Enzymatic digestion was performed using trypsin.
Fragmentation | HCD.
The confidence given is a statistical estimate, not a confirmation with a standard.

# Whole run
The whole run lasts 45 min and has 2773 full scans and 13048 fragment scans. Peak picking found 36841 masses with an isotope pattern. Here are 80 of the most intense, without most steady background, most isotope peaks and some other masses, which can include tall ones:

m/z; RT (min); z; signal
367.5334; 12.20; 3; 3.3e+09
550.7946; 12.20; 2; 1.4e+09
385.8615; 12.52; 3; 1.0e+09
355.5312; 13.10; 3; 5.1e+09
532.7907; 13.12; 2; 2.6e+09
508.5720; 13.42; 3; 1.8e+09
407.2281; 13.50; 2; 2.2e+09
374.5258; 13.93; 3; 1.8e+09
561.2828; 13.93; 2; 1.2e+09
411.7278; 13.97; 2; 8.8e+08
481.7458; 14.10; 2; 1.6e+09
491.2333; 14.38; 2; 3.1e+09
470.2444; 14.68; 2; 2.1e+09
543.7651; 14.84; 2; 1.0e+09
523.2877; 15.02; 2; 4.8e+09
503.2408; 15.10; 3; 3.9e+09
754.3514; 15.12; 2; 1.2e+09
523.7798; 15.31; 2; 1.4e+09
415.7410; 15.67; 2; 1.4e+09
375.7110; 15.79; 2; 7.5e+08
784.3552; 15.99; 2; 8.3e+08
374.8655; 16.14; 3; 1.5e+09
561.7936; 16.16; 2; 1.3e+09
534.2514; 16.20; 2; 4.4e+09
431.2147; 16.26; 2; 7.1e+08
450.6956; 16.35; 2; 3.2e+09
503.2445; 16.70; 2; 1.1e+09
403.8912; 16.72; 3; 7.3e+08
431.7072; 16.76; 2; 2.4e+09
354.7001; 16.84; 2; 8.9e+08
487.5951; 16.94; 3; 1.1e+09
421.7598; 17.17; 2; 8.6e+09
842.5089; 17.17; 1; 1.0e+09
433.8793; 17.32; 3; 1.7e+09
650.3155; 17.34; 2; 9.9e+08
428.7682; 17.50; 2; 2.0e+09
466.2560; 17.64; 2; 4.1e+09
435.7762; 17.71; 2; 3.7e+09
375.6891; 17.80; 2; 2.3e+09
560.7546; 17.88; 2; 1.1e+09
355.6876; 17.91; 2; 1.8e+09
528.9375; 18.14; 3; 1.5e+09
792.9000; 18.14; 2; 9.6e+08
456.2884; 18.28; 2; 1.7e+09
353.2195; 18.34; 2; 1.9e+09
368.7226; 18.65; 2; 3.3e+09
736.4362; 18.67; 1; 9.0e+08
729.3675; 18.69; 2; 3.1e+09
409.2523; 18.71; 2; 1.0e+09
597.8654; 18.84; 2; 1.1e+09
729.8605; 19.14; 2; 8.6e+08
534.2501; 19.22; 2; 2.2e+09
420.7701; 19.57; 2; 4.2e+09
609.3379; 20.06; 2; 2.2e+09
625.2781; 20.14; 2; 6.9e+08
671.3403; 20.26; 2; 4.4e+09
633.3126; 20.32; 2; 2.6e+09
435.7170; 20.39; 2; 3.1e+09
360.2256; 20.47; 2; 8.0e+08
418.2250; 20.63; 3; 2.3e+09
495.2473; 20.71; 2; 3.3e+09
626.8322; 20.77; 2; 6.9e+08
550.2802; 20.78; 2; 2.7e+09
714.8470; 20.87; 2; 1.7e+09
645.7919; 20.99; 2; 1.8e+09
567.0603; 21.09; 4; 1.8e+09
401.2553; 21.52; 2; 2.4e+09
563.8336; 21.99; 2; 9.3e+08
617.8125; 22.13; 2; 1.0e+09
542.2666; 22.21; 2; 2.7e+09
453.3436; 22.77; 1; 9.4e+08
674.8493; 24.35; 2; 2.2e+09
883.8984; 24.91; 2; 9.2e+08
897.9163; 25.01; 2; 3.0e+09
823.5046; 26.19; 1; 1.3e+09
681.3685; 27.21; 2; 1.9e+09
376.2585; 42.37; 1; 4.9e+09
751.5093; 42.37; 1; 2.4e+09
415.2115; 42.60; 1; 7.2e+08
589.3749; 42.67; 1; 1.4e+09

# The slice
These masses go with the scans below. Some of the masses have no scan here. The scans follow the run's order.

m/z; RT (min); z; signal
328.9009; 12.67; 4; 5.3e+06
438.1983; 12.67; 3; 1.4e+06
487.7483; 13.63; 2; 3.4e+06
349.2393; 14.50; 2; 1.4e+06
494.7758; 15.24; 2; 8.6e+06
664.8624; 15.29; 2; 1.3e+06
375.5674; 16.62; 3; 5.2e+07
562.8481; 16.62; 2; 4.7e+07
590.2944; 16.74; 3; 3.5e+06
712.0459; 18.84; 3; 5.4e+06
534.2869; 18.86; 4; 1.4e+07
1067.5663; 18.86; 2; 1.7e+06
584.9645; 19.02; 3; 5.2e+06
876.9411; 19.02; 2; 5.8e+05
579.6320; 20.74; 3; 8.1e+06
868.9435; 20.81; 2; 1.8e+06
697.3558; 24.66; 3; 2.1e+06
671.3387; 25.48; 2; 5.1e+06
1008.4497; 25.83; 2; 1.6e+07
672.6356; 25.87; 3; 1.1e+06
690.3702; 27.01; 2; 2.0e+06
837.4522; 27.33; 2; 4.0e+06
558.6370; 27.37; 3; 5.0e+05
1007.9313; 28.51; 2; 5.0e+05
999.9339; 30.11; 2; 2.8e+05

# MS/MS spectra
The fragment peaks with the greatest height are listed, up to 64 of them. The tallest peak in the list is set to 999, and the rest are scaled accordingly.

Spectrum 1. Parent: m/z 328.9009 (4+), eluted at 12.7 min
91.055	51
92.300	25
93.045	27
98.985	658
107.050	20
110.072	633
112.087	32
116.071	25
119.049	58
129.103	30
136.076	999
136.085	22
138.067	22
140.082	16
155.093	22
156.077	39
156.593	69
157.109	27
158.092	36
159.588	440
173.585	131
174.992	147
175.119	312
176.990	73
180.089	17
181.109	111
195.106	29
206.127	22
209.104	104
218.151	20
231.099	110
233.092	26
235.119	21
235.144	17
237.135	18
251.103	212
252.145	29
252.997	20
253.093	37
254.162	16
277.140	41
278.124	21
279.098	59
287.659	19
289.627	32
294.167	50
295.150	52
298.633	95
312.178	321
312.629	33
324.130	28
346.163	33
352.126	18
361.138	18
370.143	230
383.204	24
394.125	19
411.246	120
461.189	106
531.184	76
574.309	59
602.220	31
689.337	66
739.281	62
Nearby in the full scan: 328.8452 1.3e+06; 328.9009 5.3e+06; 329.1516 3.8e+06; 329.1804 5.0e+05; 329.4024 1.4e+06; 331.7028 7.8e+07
Ion assignments: 175.119 = y1 +R | 312.178 = y2 +H | 156.593 = y2++ | 411.246 = y3 +V | 206.127 = y3++ | 574.309 = y4 +Y | 287.659 = y4++ | 689.337 = y5 +D | 209.104 = b2 +HA | 346.163 = b3 +H | 173.585 = b3++ | 461.189 = b4 +D | 231.099 = b4++ | 312.629 = b5++ +Y | 739.281 = b6 +D | 370.143 = b6++ | 157.109 = y1-H2O | 158.092 = y1-NH3 | 294.167 = y2-H2O | 295.150 = y2-NH3 | 361.138 = b6-H2O++ | 181.109 = a2 | 237.135 = internal VH | 251.103 = internal DY-CO | 253.093 = internal HD | 279.098 = internal DY | 324.130 = internal AHD | 394.125 = internal DYD | 531.184 = internal HDYD | 110.072 = imm H | 112.087 = imm R-NH3 | 136.076 = imm Y
Likeliest peptide: HAHDYDYVHR (firm)

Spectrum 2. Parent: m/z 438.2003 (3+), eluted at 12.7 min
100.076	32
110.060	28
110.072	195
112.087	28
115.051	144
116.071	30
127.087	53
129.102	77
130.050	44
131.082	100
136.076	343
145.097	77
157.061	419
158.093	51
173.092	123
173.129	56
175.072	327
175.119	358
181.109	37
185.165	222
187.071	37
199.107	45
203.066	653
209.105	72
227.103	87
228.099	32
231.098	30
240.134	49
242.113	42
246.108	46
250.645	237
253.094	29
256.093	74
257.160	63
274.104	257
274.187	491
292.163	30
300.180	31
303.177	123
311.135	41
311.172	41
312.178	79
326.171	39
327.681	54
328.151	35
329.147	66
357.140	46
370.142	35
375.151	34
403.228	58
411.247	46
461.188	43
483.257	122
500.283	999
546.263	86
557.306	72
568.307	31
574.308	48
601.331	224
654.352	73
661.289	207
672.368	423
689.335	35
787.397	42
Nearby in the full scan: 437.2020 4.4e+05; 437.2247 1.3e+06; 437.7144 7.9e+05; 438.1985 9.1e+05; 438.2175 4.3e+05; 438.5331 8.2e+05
The same neutral mass as scan 1, at another charge and at about the same time. The peaks in common include scan 1's b4, b4++, b6++, y1, y2, y3, y4 and y5.
Ion assignments: 175.119 = y1 +R | 312.178 = y2 +H | 411.247 = y3 +V | 574.308 = y4 +Y | 689.335 = y5 +D | 209.105 = b2 +HA | 461.188 = b4 +HD | 231.098 = b4++ | 370.142 = b6++ +YD | 158.093 = y1-NH3 | 328.151 = b3-H2O | 181.109 = a2 | 110.072 = imm H | 112.087 = imm R-NH3 | 136.076 = imm Y
Likeliest peptide: HAHDYDYVHR (firm)
Further peaks fit a co-eluting peptide: SDATPEVR, charge 2, m/z 437.72; its peaks: 203.066 = b2 | 274.104 = b3 | 274.187 = y2 | 375.151 = b4 | 403.228 = y3 | 500.283 = y4 | 601.331 = y5 | 672.368 = y6 | 787.397 = y7

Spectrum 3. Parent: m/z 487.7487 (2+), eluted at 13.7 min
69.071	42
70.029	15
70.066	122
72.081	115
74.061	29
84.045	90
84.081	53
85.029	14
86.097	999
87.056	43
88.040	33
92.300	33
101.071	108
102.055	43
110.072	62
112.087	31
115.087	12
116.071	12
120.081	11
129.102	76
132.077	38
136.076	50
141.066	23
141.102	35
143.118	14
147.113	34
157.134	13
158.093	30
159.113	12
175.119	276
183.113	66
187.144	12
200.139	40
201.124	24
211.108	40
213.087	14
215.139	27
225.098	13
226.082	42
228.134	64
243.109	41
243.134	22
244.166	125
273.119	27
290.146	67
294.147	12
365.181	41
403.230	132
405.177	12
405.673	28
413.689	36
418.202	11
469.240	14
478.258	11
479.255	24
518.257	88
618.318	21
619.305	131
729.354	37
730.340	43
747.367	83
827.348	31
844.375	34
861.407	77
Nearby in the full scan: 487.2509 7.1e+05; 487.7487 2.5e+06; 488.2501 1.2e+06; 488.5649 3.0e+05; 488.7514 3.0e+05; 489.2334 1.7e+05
Ion assignments: 175.119 = y1 +R | 290.146 = y2 +D | 403.230 = y3 +I | 518.257 = y4 +D | 619.305 = y5 +T | 747.367 = y6 +Q | 861.407 = y7 +N | 228.134 = b2 +IN | 158.093 = y1-NH3 | 273.119 = y2-NH3 | 729.354 = y6-H2O | 730.340 = y6-NH3 | 365.181 = y6-H2O++ | 844.375 = y7-NH3 | 211.108 = b2-NH3 | 200.139 = a2 | 243.109 = internal NQ | 74.061 = imm T | 84.045 = imm Q-NH3 | 86.097 = imm L/I | 87.056 = imm N | 88.040 = imm D | 101.071 = imm Q | 112.087 = imm R-NH3
Likeliest peptide: INQTDIDR (firm)

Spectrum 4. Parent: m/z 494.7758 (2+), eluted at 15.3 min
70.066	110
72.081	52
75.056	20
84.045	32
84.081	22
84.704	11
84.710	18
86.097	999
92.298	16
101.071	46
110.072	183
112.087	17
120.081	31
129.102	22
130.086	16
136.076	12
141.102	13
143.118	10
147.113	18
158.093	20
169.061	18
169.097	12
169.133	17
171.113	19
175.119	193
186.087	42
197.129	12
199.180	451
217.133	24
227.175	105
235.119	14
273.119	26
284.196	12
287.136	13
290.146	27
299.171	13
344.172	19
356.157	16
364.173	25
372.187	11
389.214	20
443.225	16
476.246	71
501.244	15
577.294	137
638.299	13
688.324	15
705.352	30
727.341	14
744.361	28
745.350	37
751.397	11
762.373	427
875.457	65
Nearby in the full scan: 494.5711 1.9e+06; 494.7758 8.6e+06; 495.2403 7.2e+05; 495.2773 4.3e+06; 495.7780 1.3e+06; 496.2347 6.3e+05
Ion assignments: 175.119 = y1 +R | 290.146 = y2 +D | 389.214 = y3 +V | 476.246 = y4 +S | 577.294 = y5 +T | 705.352 = y6 +Q | 762.373 = y7 +G | 875.457 = y8 +L | 227.175 = b2 +LL | 284.196 = b3 +G | 158.093 = y1-NH3 | 273.119 = y2-NH3 | 372.187 = y3-NH3 | 688.324 = y6-NH3 | 344.172 = y6-H2O++ | 744.361 = y7-H2O | 745.350 = y7-NH3 | 199.180 = a2 | 143.118 = internal LG-CO | 171.113 = internal LG | 186.087 = internal GQ | 287.136 = internal GQT | 299.171 = internal LGQ | 72.081 = imm V | 84.045 = imm Q-NH3 | 86.097 = imm L/I | 101.071 = imm Q | 112.087 = imm R-NH3
Likeliest peptide: LLGQTSVDR (firm)

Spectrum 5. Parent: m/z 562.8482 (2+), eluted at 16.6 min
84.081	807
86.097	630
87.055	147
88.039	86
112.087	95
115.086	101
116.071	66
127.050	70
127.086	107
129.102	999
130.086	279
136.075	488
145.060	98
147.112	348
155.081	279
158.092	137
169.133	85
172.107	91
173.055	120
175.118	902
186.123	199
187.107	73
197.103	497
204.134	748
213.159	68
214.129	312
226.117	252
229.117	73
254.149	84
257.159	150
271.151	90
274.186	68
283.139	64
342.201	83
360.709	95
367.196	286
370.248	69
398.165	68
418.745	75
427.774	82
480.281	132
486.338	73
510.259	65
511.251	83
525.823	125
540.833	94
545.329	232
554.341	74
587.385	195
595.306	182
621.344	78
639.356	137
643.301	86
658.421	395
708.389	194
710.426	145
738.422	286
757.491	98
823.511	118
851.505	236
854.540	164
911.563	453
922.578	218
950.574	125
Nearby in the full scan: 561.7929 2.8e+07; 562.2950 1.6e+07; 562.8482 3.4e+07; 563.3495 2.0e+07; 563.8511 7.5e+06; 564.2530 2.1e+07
Ion assignments: 175.118 = y1 +R | 274.186 = y2 +V | 486.338 = y4 +VL | 587.385 = y5 +T | 658.421 = y6 +A | 757.491 = y7 +V | 854.540 = y8 +P | 427.774 = y8++ | 911.563 = y9 +G | 214.129 = b2 +GR | 271.151 = b3 +G | 639.356 = b7 | 738.422 = b8 +V | 851.505 = b9 +L | 950.574 = b10 +V | 158.092 = y1-NH3 | 257.159 = y2-NH3 | 525.823 = y10-NH3++ | 197.103 = b2-NH3 | 621.344 = b7-H2O | 360.709 = b8-H2O++ | 710.426 = a8 | 823.511 = a9 | 922.578 = a10 | 127.086 = internal GP-CO | 155.081 = internal GP | 213.159 = internal VL | 254.149 = internal GPV | 86.097 = imm L/I | 112.087 = imm R-NH3
Likeliest peptide: GRGPVATVLVR (firm)
Further peaks fit a co-eluting peptide: DGNKLDLYGK, charge 2, m/z 561.79; its peaks: 147.112 = y1 | 173.055 = b2 | 204.134 = y2 | 367.196 = y3 | 480.281 = y4 | 595.306 = y5 | 643.301 = b6 | 708.389 = y6

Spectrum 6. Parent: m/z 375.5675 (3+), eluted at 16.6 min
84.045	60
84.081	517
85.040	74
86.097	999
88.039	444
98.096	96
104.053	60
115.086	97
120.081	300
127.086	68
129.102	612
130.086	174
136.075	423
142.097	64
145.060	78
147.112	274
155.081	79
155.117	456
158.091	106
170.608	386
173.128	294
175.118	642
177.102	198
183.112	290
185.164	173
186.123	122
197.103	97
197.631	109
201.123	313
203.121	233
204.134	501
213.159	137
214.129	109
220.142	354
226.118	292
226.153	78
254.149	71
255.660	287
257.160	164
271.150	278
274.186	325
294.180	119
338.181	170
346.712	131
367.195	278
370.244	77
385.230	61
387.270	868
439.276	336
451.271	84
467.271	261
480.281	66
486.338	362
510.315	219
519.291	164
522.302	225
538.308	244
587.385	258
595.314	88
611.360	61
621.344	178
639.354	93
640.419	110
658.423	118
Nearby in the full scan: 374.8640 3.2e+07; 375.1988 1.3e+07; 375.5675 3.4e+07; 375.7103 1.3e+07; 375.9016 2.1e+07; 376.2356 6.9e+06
Same neutral mass as scan 5, in a different charge state and at about the same time. The peaks in common include scan 5's b2, b3, b7, y1, y2, y4, y5 and y6.
Ion assignments: 175.118 = y1 +R | 274.186 = y2 +V | 387.270 = y3 +L | 486.338 = y4 +V | 587.385 = y5 +T | 658.423 = y6 +A | 214.129 = b2 +GR | 271.150 = b3 +G | 467.271 = b5 +PV | 538.308 = b6 +A | 639.354 = b7 +T | 158.091 = y1-NH3 | 257.160 = y2-NH3 | 370.244 = y3-NH3 | 197.103 = b2-NH3 | 621.344 = b7-H2O | 439.276 = a5 | 510.315 = a6 | 611.360 = a7 | 254.149 = internal GPV | 86.097 = imm L/I
Likeliest peptide: GRGPVATVLVR (firm)

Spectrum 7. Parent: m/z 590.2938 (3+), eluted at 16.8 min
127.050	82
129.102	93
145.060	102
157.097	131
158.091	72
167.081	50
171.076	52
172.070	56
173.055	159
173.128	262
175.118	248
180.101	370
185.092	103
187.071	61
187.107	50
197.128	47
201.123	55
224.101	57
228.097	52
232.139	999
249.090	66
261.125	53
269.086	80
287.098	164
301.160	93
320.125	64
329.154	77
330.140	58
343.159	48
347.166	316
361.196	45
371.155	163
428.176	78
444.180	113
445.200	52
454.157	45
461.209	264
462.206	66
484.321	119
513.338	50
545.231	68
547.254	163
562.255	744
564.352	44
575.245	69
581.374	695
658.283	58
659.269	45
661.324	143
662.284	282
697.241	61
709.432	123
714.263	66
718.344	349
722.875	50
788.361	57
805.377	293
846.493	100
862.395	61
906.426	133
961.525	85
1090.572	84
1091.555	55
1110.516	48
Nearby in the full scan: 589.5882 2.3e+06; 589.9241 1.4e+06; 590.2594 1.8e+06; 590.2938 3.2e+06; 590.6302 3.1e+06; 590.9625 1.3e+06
Ion assignments: 175.118 = y1 +R | 484.321 = y4 +PLV | 581.374 = y5 +P | 709.432 = y6 +Q | 846.493 = y7 +H | 961.525 = y8 +D | 1090.572 = y9 +E | 261.125 = b2 +IM[Oxidation] | 158.091 = y1-NH3 | 564.352 = y5-NH3 | 197.128 = b2-CH4SO
Likeliest peptide: IM[Oxidation]TM[Oxidation]AVEDHQPPLVR (firm)

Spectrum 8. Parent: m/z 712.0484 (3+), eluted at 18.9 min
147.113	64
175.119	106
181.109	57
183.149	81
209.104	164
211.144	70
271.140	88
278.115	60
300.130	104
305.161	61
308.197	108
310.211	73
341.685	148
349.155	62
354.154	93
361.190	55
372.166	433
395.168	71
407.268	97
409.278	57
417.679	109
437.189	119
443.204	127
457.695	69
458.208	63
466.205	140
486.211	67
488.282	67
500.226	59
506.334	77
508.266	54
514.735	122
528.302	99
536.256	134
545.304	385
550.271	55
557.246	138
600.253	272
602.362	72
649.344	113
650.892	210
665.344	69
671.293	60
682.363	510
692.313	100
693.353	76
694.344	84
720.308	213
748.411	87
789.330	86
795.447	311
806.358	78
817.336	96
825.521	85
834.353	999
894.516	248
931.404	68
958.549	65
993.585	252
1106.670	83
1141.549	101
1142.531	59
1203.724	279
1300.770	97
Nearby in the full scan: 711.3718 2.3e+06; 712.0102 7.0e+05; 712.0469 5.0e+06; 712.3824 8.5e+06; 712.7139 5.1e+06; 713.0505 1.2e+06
Ion assignments: 147.113 = y1 +K | 488.282 = y4 +NQV | 545.304 = y5 +G | 682.363 = y6 +H | 341.685 = y6++ | 795.447 = y7 +I | 894.516 = y8 +V | 993.585 = y9 +V | 1106.670 = y10 +I | 1203.724 = y11 +P | 602.362 = y11++ | 1300.770 = y12 +P | 650.892 = y12++ | 372.166 = b3 +YAH | 443.204 = b4 +A | 500.226 = b5 +G | 557.246 = b6 +G | 720.308 = b7 +Y | 834.353 = b8 +N | 417.679 = b8++ | 931.404 = b9 +P | 466.205 = b9++ | 514.735 = b10++ +P | 1141.549 = b11 +I | 354.154 = b3-H2O | 457.695 = b9-NH3++ | 692.313 = a7 | 806.358 = a8 | 181.109 = internal AH-CO | 183.149 = internal PI-CO | 209.104 = internal AH | 211.144 = internal PI | 278.115 = internal YN | 300.130 = internal GNQ | 308.197 = internal PPI | 310.211 = internal PIV | 407.268 = internal PPIV | 409.278 = internal PIVV | 437.189 = internal HGNQ | 506.334 = internal PPIVV
Likeliest peptide: YAHAGGYNPPIVVIHGNQVK (good)

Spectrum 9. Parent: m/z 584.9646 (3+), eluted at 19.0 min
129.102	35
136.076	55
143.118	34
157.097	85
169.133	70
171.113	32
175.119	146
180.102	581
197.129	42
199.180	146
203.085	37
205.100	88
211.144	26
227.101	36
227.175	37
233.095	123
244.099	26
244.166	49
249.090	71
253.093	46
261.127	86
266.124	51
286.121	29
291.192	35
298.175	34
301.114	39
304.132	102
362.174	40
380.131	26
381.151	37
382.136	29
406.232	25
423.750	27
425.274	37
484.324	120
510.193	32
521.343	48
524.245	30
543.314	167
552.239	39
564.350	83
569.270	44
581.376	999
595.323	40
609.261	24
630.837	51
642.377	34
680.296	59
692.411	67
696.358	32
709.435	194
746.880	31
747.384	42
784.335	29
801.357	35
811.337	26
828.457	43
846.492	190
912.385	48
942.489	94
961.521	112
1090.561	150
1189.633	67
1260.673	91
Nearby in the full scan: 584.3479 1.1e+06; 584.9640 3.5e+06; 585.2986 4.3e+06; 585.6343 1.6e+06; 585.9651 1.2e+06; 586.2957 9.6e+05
Compared with scan 7, the neutral mass is about 15.99 Da lighter. Shared peaks include that scan's b2, y1, y4, y5, y6, y7, y8 and y9.
Ion assignments: 175.119 = y1 +R | 484.324 = y4 +PLV | 581.376 = y5 +P | 291.192 = y5++ | 709.435 = y6 +Q | 846.492 = y7 +H | 423.750 = y7++ | 961.521 = y8 +D | 1090.561 = y9 +E | 1189.633 = y10 +V | 595.323 = y10++ | 1260.673 = y11 +A | 630.837 = y11++ | 696.358 = y12++ +M | 746.880 = y13++ +T | 261.127 = b2 +IM[Oxidation] | 362.174 = b3 +T | 564.350 = y5-NH3 | 692.411 = y6-NH3 | 197.129 = b2-CH4SO | 298.175 = b3-CH4SO | 143.118 = internal AV-CO | 171.113 = internal AV | 203.085 = internal MA | 205.100 = internal TM-CO | 211.144 = internal PL | 233.095 = internal TM | 249.090 = internal M[Oxidation]T | 253.093 = internal DH | 266.124 = internal HQ | 286.121 = internal TMA-H2O | 304.132 = internal TMA | 380.131 = internal M[Oxidation]TM | 381.151 = internal DHQ | 382.136 = internal EDH | 510.193 = internal EDHQ | 747.384 = y13++ iso1
Likeliest peptide: IM[Oxidation]TMAVEDHQPPLVR (firm)

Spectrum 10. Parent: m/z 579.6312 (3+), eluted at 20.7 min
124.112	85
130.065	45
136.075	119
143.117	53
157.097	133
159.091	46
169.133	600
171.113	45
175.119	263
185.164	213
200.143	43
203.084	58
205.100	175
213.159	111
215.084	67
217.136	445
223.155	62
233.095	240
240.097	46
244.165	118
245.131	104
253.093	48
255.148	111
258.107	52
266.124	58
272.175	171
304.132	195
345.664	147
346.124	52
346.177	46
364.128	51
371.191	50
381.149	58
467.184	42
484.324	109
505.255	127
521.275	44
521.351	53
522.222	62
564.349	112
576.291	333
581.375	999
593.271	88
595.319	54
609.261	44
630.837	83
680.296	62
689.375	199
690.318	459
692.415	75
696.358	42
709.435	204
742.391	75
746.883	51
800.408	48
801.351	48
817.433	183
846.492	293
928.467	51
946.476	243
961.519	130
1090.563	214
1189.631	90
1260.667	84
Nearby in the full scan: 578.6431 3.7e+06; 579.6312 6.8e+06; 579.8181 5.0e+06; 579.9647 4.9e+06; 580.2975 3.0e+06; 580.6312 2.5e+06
Against scan 9, the neutral mass is about 16.00 Da lighter. Shared peaks include that scan's y8, y9, y10, y10++, y11, y11++, y12++ and y13++. Shifted by that mass: scan 9's b2 to 245.131, b3 to 346.177.
Ion assignments: 175.119 = y1 +R | 484.324 = y4 +PLV | 581.375 = y5 +P | 709.435 = y6 +Q | 846.492 = y7 +H | 961.519 = y8 +D | 1090.563 = y9 +E | 1189.631 = y10 +V | 595.319 = y10++ | 1260.667 = y11 +A | 630.837 = y11++ | 696.358 = y12++ +M | 746.883 = y13++ +T | 245.131 = b2 +IM | 346.177 = b3 +T | 564.349 = y5-NH3 | 217.136 = a2 | 304.132 = internal TMA | 381.149 = internal DHQ
Likeliest peptide: IMTMAVEDHQPPLVR (firm)

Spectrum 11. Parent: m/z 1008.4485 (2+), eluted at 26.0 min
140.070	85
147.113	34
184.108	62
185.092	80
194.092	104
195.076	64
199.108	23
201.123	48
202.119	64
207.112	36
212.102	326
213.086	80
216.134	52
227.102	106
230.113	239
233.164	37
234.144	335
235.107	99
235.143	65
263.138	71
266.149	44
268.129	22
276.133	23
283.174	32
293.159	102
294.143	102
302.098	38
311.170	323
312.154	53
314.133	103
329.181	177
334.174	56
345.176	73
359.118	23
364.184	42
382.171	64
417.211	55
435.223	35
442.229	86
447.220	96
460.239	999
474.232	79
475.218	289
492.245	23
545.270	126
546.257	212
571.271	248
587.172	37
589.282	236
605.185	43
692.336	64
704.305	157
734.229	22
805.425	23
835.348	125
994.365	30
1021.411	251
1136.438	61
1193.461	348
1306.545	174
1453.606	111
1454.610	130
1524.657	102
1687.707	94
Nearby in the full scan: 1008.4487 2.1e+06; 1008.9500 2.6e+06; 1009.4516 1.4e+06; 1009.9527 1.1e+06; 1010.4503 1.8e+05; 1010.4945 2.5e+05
Ion assignments: 147.113 = y1 +K | 234.144 = y2 +S | 460.239 = y4 +PE | 589.282 = y5 +E | 704.305 = y6 +D | 835.348 = y7 +M | 1021.411 = y9 +GE | 1136.438 = y10 +D | 1193.461 = y11 +G | 1306.545 = y12 +L | 1453.606 = y13 +F | 1524.657 = y14 +A | 1687.707 = y15 +Y | 230.113 = b2 +QT | 329.181 = b3 +V | 492.245 = b4 +Y | 216.134 = y2-H2O | 345.176 = y3-H2O | 442.229 = y4-H2O | 571.271 = y5-H2O | 212.102 = b2-H2O | 213.086 = b2-NH3 | 311.170 = b3-H2O | 312.154 = b3-NH3 | 474.232 = b4-H2O | 475.218 = b4-NH3 | 545.270 = b5-H2O | 546.257 = b5-NH3 | 692.336 = b6-H2O | 805.425 = b7-H2O | 202.119 = a2 | 199.108 = internal EP-CO | 201.123 = internal TV | 207.112 = internal YA-CO | 227.102 = internal EP | 235.107 = internal YA | 235.143 = internal VY-CO | 263.138 = internal VY | 302.098 = internal DGE | 314.133 = internal PES | 334.174 = internal VYA | 359.118 = internal GDGE | 364.184 = internal TVY | 435.223 = internal TVYA | 1454.610 = y13 iso1
Likeliest peptide: QTVYAFLGDGEMDEPESK (firm)

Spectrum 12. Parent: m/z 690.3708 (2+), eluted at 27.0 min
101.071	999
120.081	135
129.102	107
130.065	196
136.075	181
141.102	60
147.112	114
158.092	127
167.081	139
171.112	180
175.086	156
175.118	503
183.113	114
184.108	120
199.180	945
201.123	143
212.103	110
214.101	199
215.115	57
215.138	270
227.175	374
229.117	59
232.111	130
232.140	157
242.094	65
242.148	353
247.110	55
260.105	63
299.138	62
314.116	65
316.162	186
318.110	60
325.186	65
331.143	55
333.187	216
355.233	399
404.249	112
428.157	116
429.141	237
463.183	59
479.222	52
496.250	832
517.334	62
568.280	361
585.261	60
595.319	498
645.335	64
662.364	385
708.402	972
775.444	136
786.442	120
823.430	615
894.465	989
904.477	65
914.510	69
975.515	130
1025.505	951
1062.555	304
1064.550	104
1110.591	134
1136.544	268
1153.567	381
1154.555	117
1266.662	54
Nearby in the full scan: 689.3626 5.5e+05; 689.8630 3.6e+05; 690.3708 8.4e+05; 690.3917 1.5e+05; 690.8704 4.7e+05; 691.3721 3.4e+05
Ion assignments: 175.118 = y1 +R | 232.140 = y2 +G | 333.187 = y3 +T | 496.250 = y4 +Y | 595.319 = y5 +V | 708.402 = y6 +L | 823.430 = y7 +D | 894.465 = y8 +A | 1025.505 = y9 +M | 1153.567 = y10 +Q | 227.175 = b2 +LL | 355.233 = b3 +Q | 158.092 = y1-NH3 | 215.115 = y2-NH3 | 316.162 = y3-NH3 | 479.222 = y4-NH3 | 1136.544 = y10-NH3 | 568.280 = y10-H2O++ | 199.180 = a2 | 201.123 = internal DL-CO | 229.117 = internal DL | 232.111 = internal QM-CO | 242.148 = internal LQ | 260.105 = internal QM | 318.110 = internal MAD | 331.143 = internal QMA | 101.071 = imm Q | 136.075 = imm Y
Likeliest peptide: LLQMADLVYTGR (firm)

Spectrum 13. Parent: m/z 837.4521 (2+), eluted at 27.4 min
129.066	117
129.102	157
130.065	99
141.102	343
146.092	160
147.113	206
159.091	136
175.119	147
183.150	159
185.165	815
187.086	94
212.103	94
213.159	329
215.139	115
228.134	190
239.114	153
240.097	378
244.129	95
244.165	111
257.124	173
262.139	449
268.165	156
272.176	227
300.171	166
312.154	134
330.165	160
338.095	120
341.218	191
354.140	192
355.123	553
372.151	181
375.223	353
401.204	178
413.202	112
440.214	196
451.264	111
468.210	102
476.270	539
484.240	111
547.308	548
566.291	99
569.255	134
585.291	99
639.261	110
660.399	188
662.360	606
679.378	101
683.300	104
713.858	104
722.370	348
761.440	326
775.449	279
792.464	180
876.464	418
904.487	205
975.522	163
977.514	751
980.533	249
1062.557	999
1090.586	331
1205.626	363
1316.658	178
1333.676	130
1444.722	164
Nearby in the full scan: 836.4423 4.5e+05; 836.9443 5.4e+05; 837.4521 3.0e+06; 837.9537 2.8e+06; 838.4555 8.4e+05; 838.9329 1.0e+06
Ion assignments: 147.113 = y1 +K | 262.139 = y2 +D | 375.223 = y3 +L | 476.270 = y4 +T | 547.308 = y5 +A | 761.440 = y7 +TL | 876.464 = y8 +D | 977.514 = y9 +T | 1205.626 = y11 +DL | 1333.676 = y12 +Q | 213.159 = b2 +LV | 341.218 = b3 +Q | 129.102 = y1-H2O | 244.129 = y2-H2O | 1316.658 = y12-NH3 | 1444.722 = y13-NH3 | 722.370 = y13-H2O++ | 451.264 = b4-H2O | 566.291 = b5-H2O | 679.378 = b6-H2O | 185.165 = a2 | 215.139 = internal LT | 228.134 = internal VQ | 257.124 = internal QQ | 312.154 = internal DLT-H2O | 330.165 = internal DLT | 372.151 = internal QQD | 401.204 = internal DTLA
Likeliest peptide: LVQQDLTDTLATLDK (firm)

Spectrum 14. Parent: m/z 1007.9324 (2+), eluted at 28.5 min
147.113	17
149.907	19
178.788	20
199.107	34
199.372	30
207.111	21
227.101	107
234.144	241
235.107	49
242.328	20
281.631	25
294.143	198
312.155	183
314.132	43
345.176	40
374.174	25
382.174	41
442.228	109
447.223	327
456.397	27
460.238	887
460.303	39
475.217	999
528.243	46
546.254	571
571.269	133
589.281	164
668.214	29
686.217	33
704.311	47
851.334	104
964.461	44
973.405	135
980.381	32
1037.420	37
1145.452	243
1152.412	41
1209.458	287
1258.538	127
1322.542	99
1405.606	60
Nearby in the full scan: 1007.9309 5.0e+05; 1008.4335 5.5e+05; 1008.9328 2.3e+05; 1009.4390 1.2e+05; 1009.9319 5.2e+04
Relative to scan 11, this peptide measures about 1.03 Da lighter. Recurring here: that scan's y1, y2, y4, y5 and y6.
Ion assignments: 147.113 = y1 +K | 234.144 = y2 +S | 460.238 = y4 +PE | 589.281 = y5 +E | 704.311 = y6 +D | 851.334 = y7 +M[Oxidation] | 980.381 = y8 +E | 1037.420 = y9 +G | 1209.458 = y11 +GD | 1322.542 = y12 +L | 312.155 = b3 +[Gln->pyro-Glu]-QTV | 475.217 = b4 +Y | 546.254 = b5 +A | 345.176 = y3-H2O | 442.228 = y4-H2O | 571.269 = y5-H2O | 973.405 = y9-CH4SO | 1145.452 = y11-CH4SO | 1258.538 = y12-CH4SO | 1405.606 = y13-CH4SO | 294.143 = b3-H2O | 528.243 = b5-H2O | 447.223 = a4 | 199.107 = internal EP-CO | 207.111 = internal YA-CO | 227.101 = internal EP | 235.107 = internal YA | 314.132 = internal PES | 382.174 = internal YAF
Likeliest peptide: [Gln->pyro-Glu]-QTVYAFLGDGEM[Oxidation]DEPESK (firm)

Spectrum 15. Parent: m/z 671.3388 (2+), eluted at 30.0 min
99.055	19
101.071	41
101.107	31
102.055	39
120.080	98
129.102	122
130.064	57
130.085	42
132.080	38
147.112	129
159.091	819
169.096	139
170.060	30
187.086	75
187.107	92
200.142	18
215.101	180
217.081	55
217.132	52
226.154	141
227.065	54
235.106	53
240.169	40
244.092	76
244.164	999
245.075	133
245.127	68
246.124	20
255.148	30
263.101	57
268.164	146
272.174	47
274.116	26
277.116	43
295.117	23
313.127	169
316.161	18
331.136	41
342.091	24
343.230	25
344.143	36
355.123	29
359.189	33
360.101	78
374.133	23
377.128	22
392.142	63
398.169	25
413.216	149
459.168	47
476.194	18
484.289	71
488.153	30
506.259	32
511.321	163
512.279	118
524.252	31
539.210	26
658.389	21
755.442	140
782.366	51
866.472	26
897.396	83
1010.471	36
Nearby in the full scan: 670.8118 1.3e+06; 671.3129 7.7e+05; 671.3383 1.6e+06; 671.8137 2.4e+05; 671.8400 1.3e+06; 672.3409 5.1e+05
Ion assignments: 147.112 = y1 +K | 244.164 = y2 +P | 343.230 = y3 +V | 511.321 = y5 +PA | 658.389 = y6 +F | 755.442 = y7 +P | 215.101 = b2 +VD | 344.143 = b3 +E | 459.168 = b4 +D | 129.102 = y1-H2O | 130.085 = y1-NH3 | 226.154 = y2-H2O | 866.472 = y8-NH3 | 187.107 = a2 | 268.164 = internal PAV | 316.161 = internal FPA | 342.091 = internal DED-H2O | 360.101 = internal DED | 413.216 = internal PFPA | 101.071 = imm Q | 101.107 = imm K | 102.055 = imm E | 120.080 = imm F
Likeliest peptide: VDEDQPFPAVPK (firm)

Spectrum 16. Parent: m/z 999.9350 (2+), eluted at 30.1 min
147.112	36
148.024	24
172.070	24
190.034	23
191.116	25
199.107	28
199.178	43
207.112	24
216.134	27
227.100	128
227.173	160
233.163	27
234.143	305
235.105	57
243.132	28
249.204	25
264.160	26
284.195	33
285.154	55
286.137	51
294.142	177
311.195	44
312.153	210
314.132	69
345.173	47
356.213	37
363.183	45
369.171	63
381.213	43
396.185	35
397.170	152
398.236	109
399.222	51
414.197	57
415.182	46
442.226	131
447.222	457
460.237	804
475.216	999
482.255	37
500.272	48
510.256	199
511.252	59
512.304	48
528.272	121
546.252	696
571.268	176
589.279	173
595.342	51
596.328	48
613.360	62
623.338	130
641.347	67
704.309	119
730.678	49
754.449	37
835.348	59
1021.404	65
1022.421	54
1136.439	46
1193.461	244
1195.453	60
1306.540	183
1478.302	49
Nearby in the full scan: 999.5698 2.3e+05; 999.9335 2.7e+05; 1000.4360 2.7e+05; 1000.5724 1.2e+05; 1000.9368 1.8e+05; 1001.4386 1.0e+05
Compared with scan 14, this peptide measures about 15.99 Da lighter. Recurring here: scan 14's b3, b4, b5, y1, y2, y4, y5 and y6. Shifted by that mass: scan 14's y7 to 835.348, y9 to 1021.404, y11 to 1193.461, y12 to 1306.540.
Ion assignments: 147.112 = y1 +K | 234.143 = y2 +S | 363.183 = y3 +E | 460.237 = y4 +P | 589.279 = y5 +E | 704.309 = y6 +D | 835.348 = y7 +M | 1021.404 = y9 +GE | 1136.439 = y10 +D | 1193.461 = y11 +G | 1306.540 = y12 +L | 312.153 = b3 +[Gln->pyro-Glu]-QTV | 475.216 = b4 +Y | 546.252 = b5 +A | 216.134 = y2-H2O | 345.173 = y3-H2O | 442.226 = y4-H2O | 571.268 = y5-H2O | 294.142 = b3-H2O | 447.222 = a4 | 199.107 = internal EP-CO | 207.112 = internal YA-CO | 227.100 = internal EP | 235.105 = internal YA | 286.137 = internal LGD | 314.132 = internal PES
Likeliest peptide: [Gln->pyro-Glu]-QTVYAFLGDGEMDEPESK (firm)

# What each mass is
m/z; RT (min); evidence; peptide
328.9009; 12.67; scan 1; HAHDYDYVHR
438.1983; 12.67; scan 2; HAHDYDYVHR
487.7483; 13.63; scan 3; INQTDIDR
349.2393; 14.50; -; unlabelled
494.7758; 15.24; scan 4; LLGQTSVDR
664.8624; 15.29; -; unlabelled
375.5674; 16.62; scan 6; GRGPVATVLVR
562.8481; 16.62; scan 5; GRGPVATVLVR
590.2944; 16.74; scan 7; IM[Oxidation]TM[Oxidation]AVEDHQPPLVR
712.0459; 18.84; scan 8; YAHAGGYNPPIVVIHGNQVK
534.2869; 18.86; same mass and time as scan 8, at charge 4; YAHAGGYNPPIVVIHGNQVK
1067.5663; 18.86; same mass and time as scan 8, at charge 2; YAHAGGYNPPIVVIHGNQVK
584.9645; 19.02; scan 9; IM[Oxidation]TMAVEDHQPPLVR
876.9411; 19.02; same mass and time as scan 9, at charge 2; IM[Oxidation]TMAVEDHQPPLVR
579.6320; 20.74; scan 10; IMTMAVEDHQPPLVR
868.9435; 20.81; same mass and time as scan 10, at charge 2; IMTMAVEDHQPPLVR
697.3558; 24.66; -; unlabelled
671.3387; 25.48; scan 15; VDEDQPFPAVPK
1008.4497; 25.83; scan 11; QTVYAFLGDGEMDEPESK
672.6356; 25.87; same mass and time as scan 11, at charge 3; QTVYAFLGDGEMDEPESK
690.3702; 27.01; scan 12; LLQMADLVYTGR
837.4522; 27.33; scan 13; LVQQDLTDTLATLDK
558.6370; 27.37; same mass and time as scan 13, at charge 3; LVQQDLTDTLATLDK
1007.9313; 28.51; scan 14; [Gln->pyro-Glu]-QTVYAFLGDGEM[Oxidation]DEPESK
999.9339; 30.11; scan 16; [Gln->pyro-Glu]-QTVYAFLGDGEMDEPESK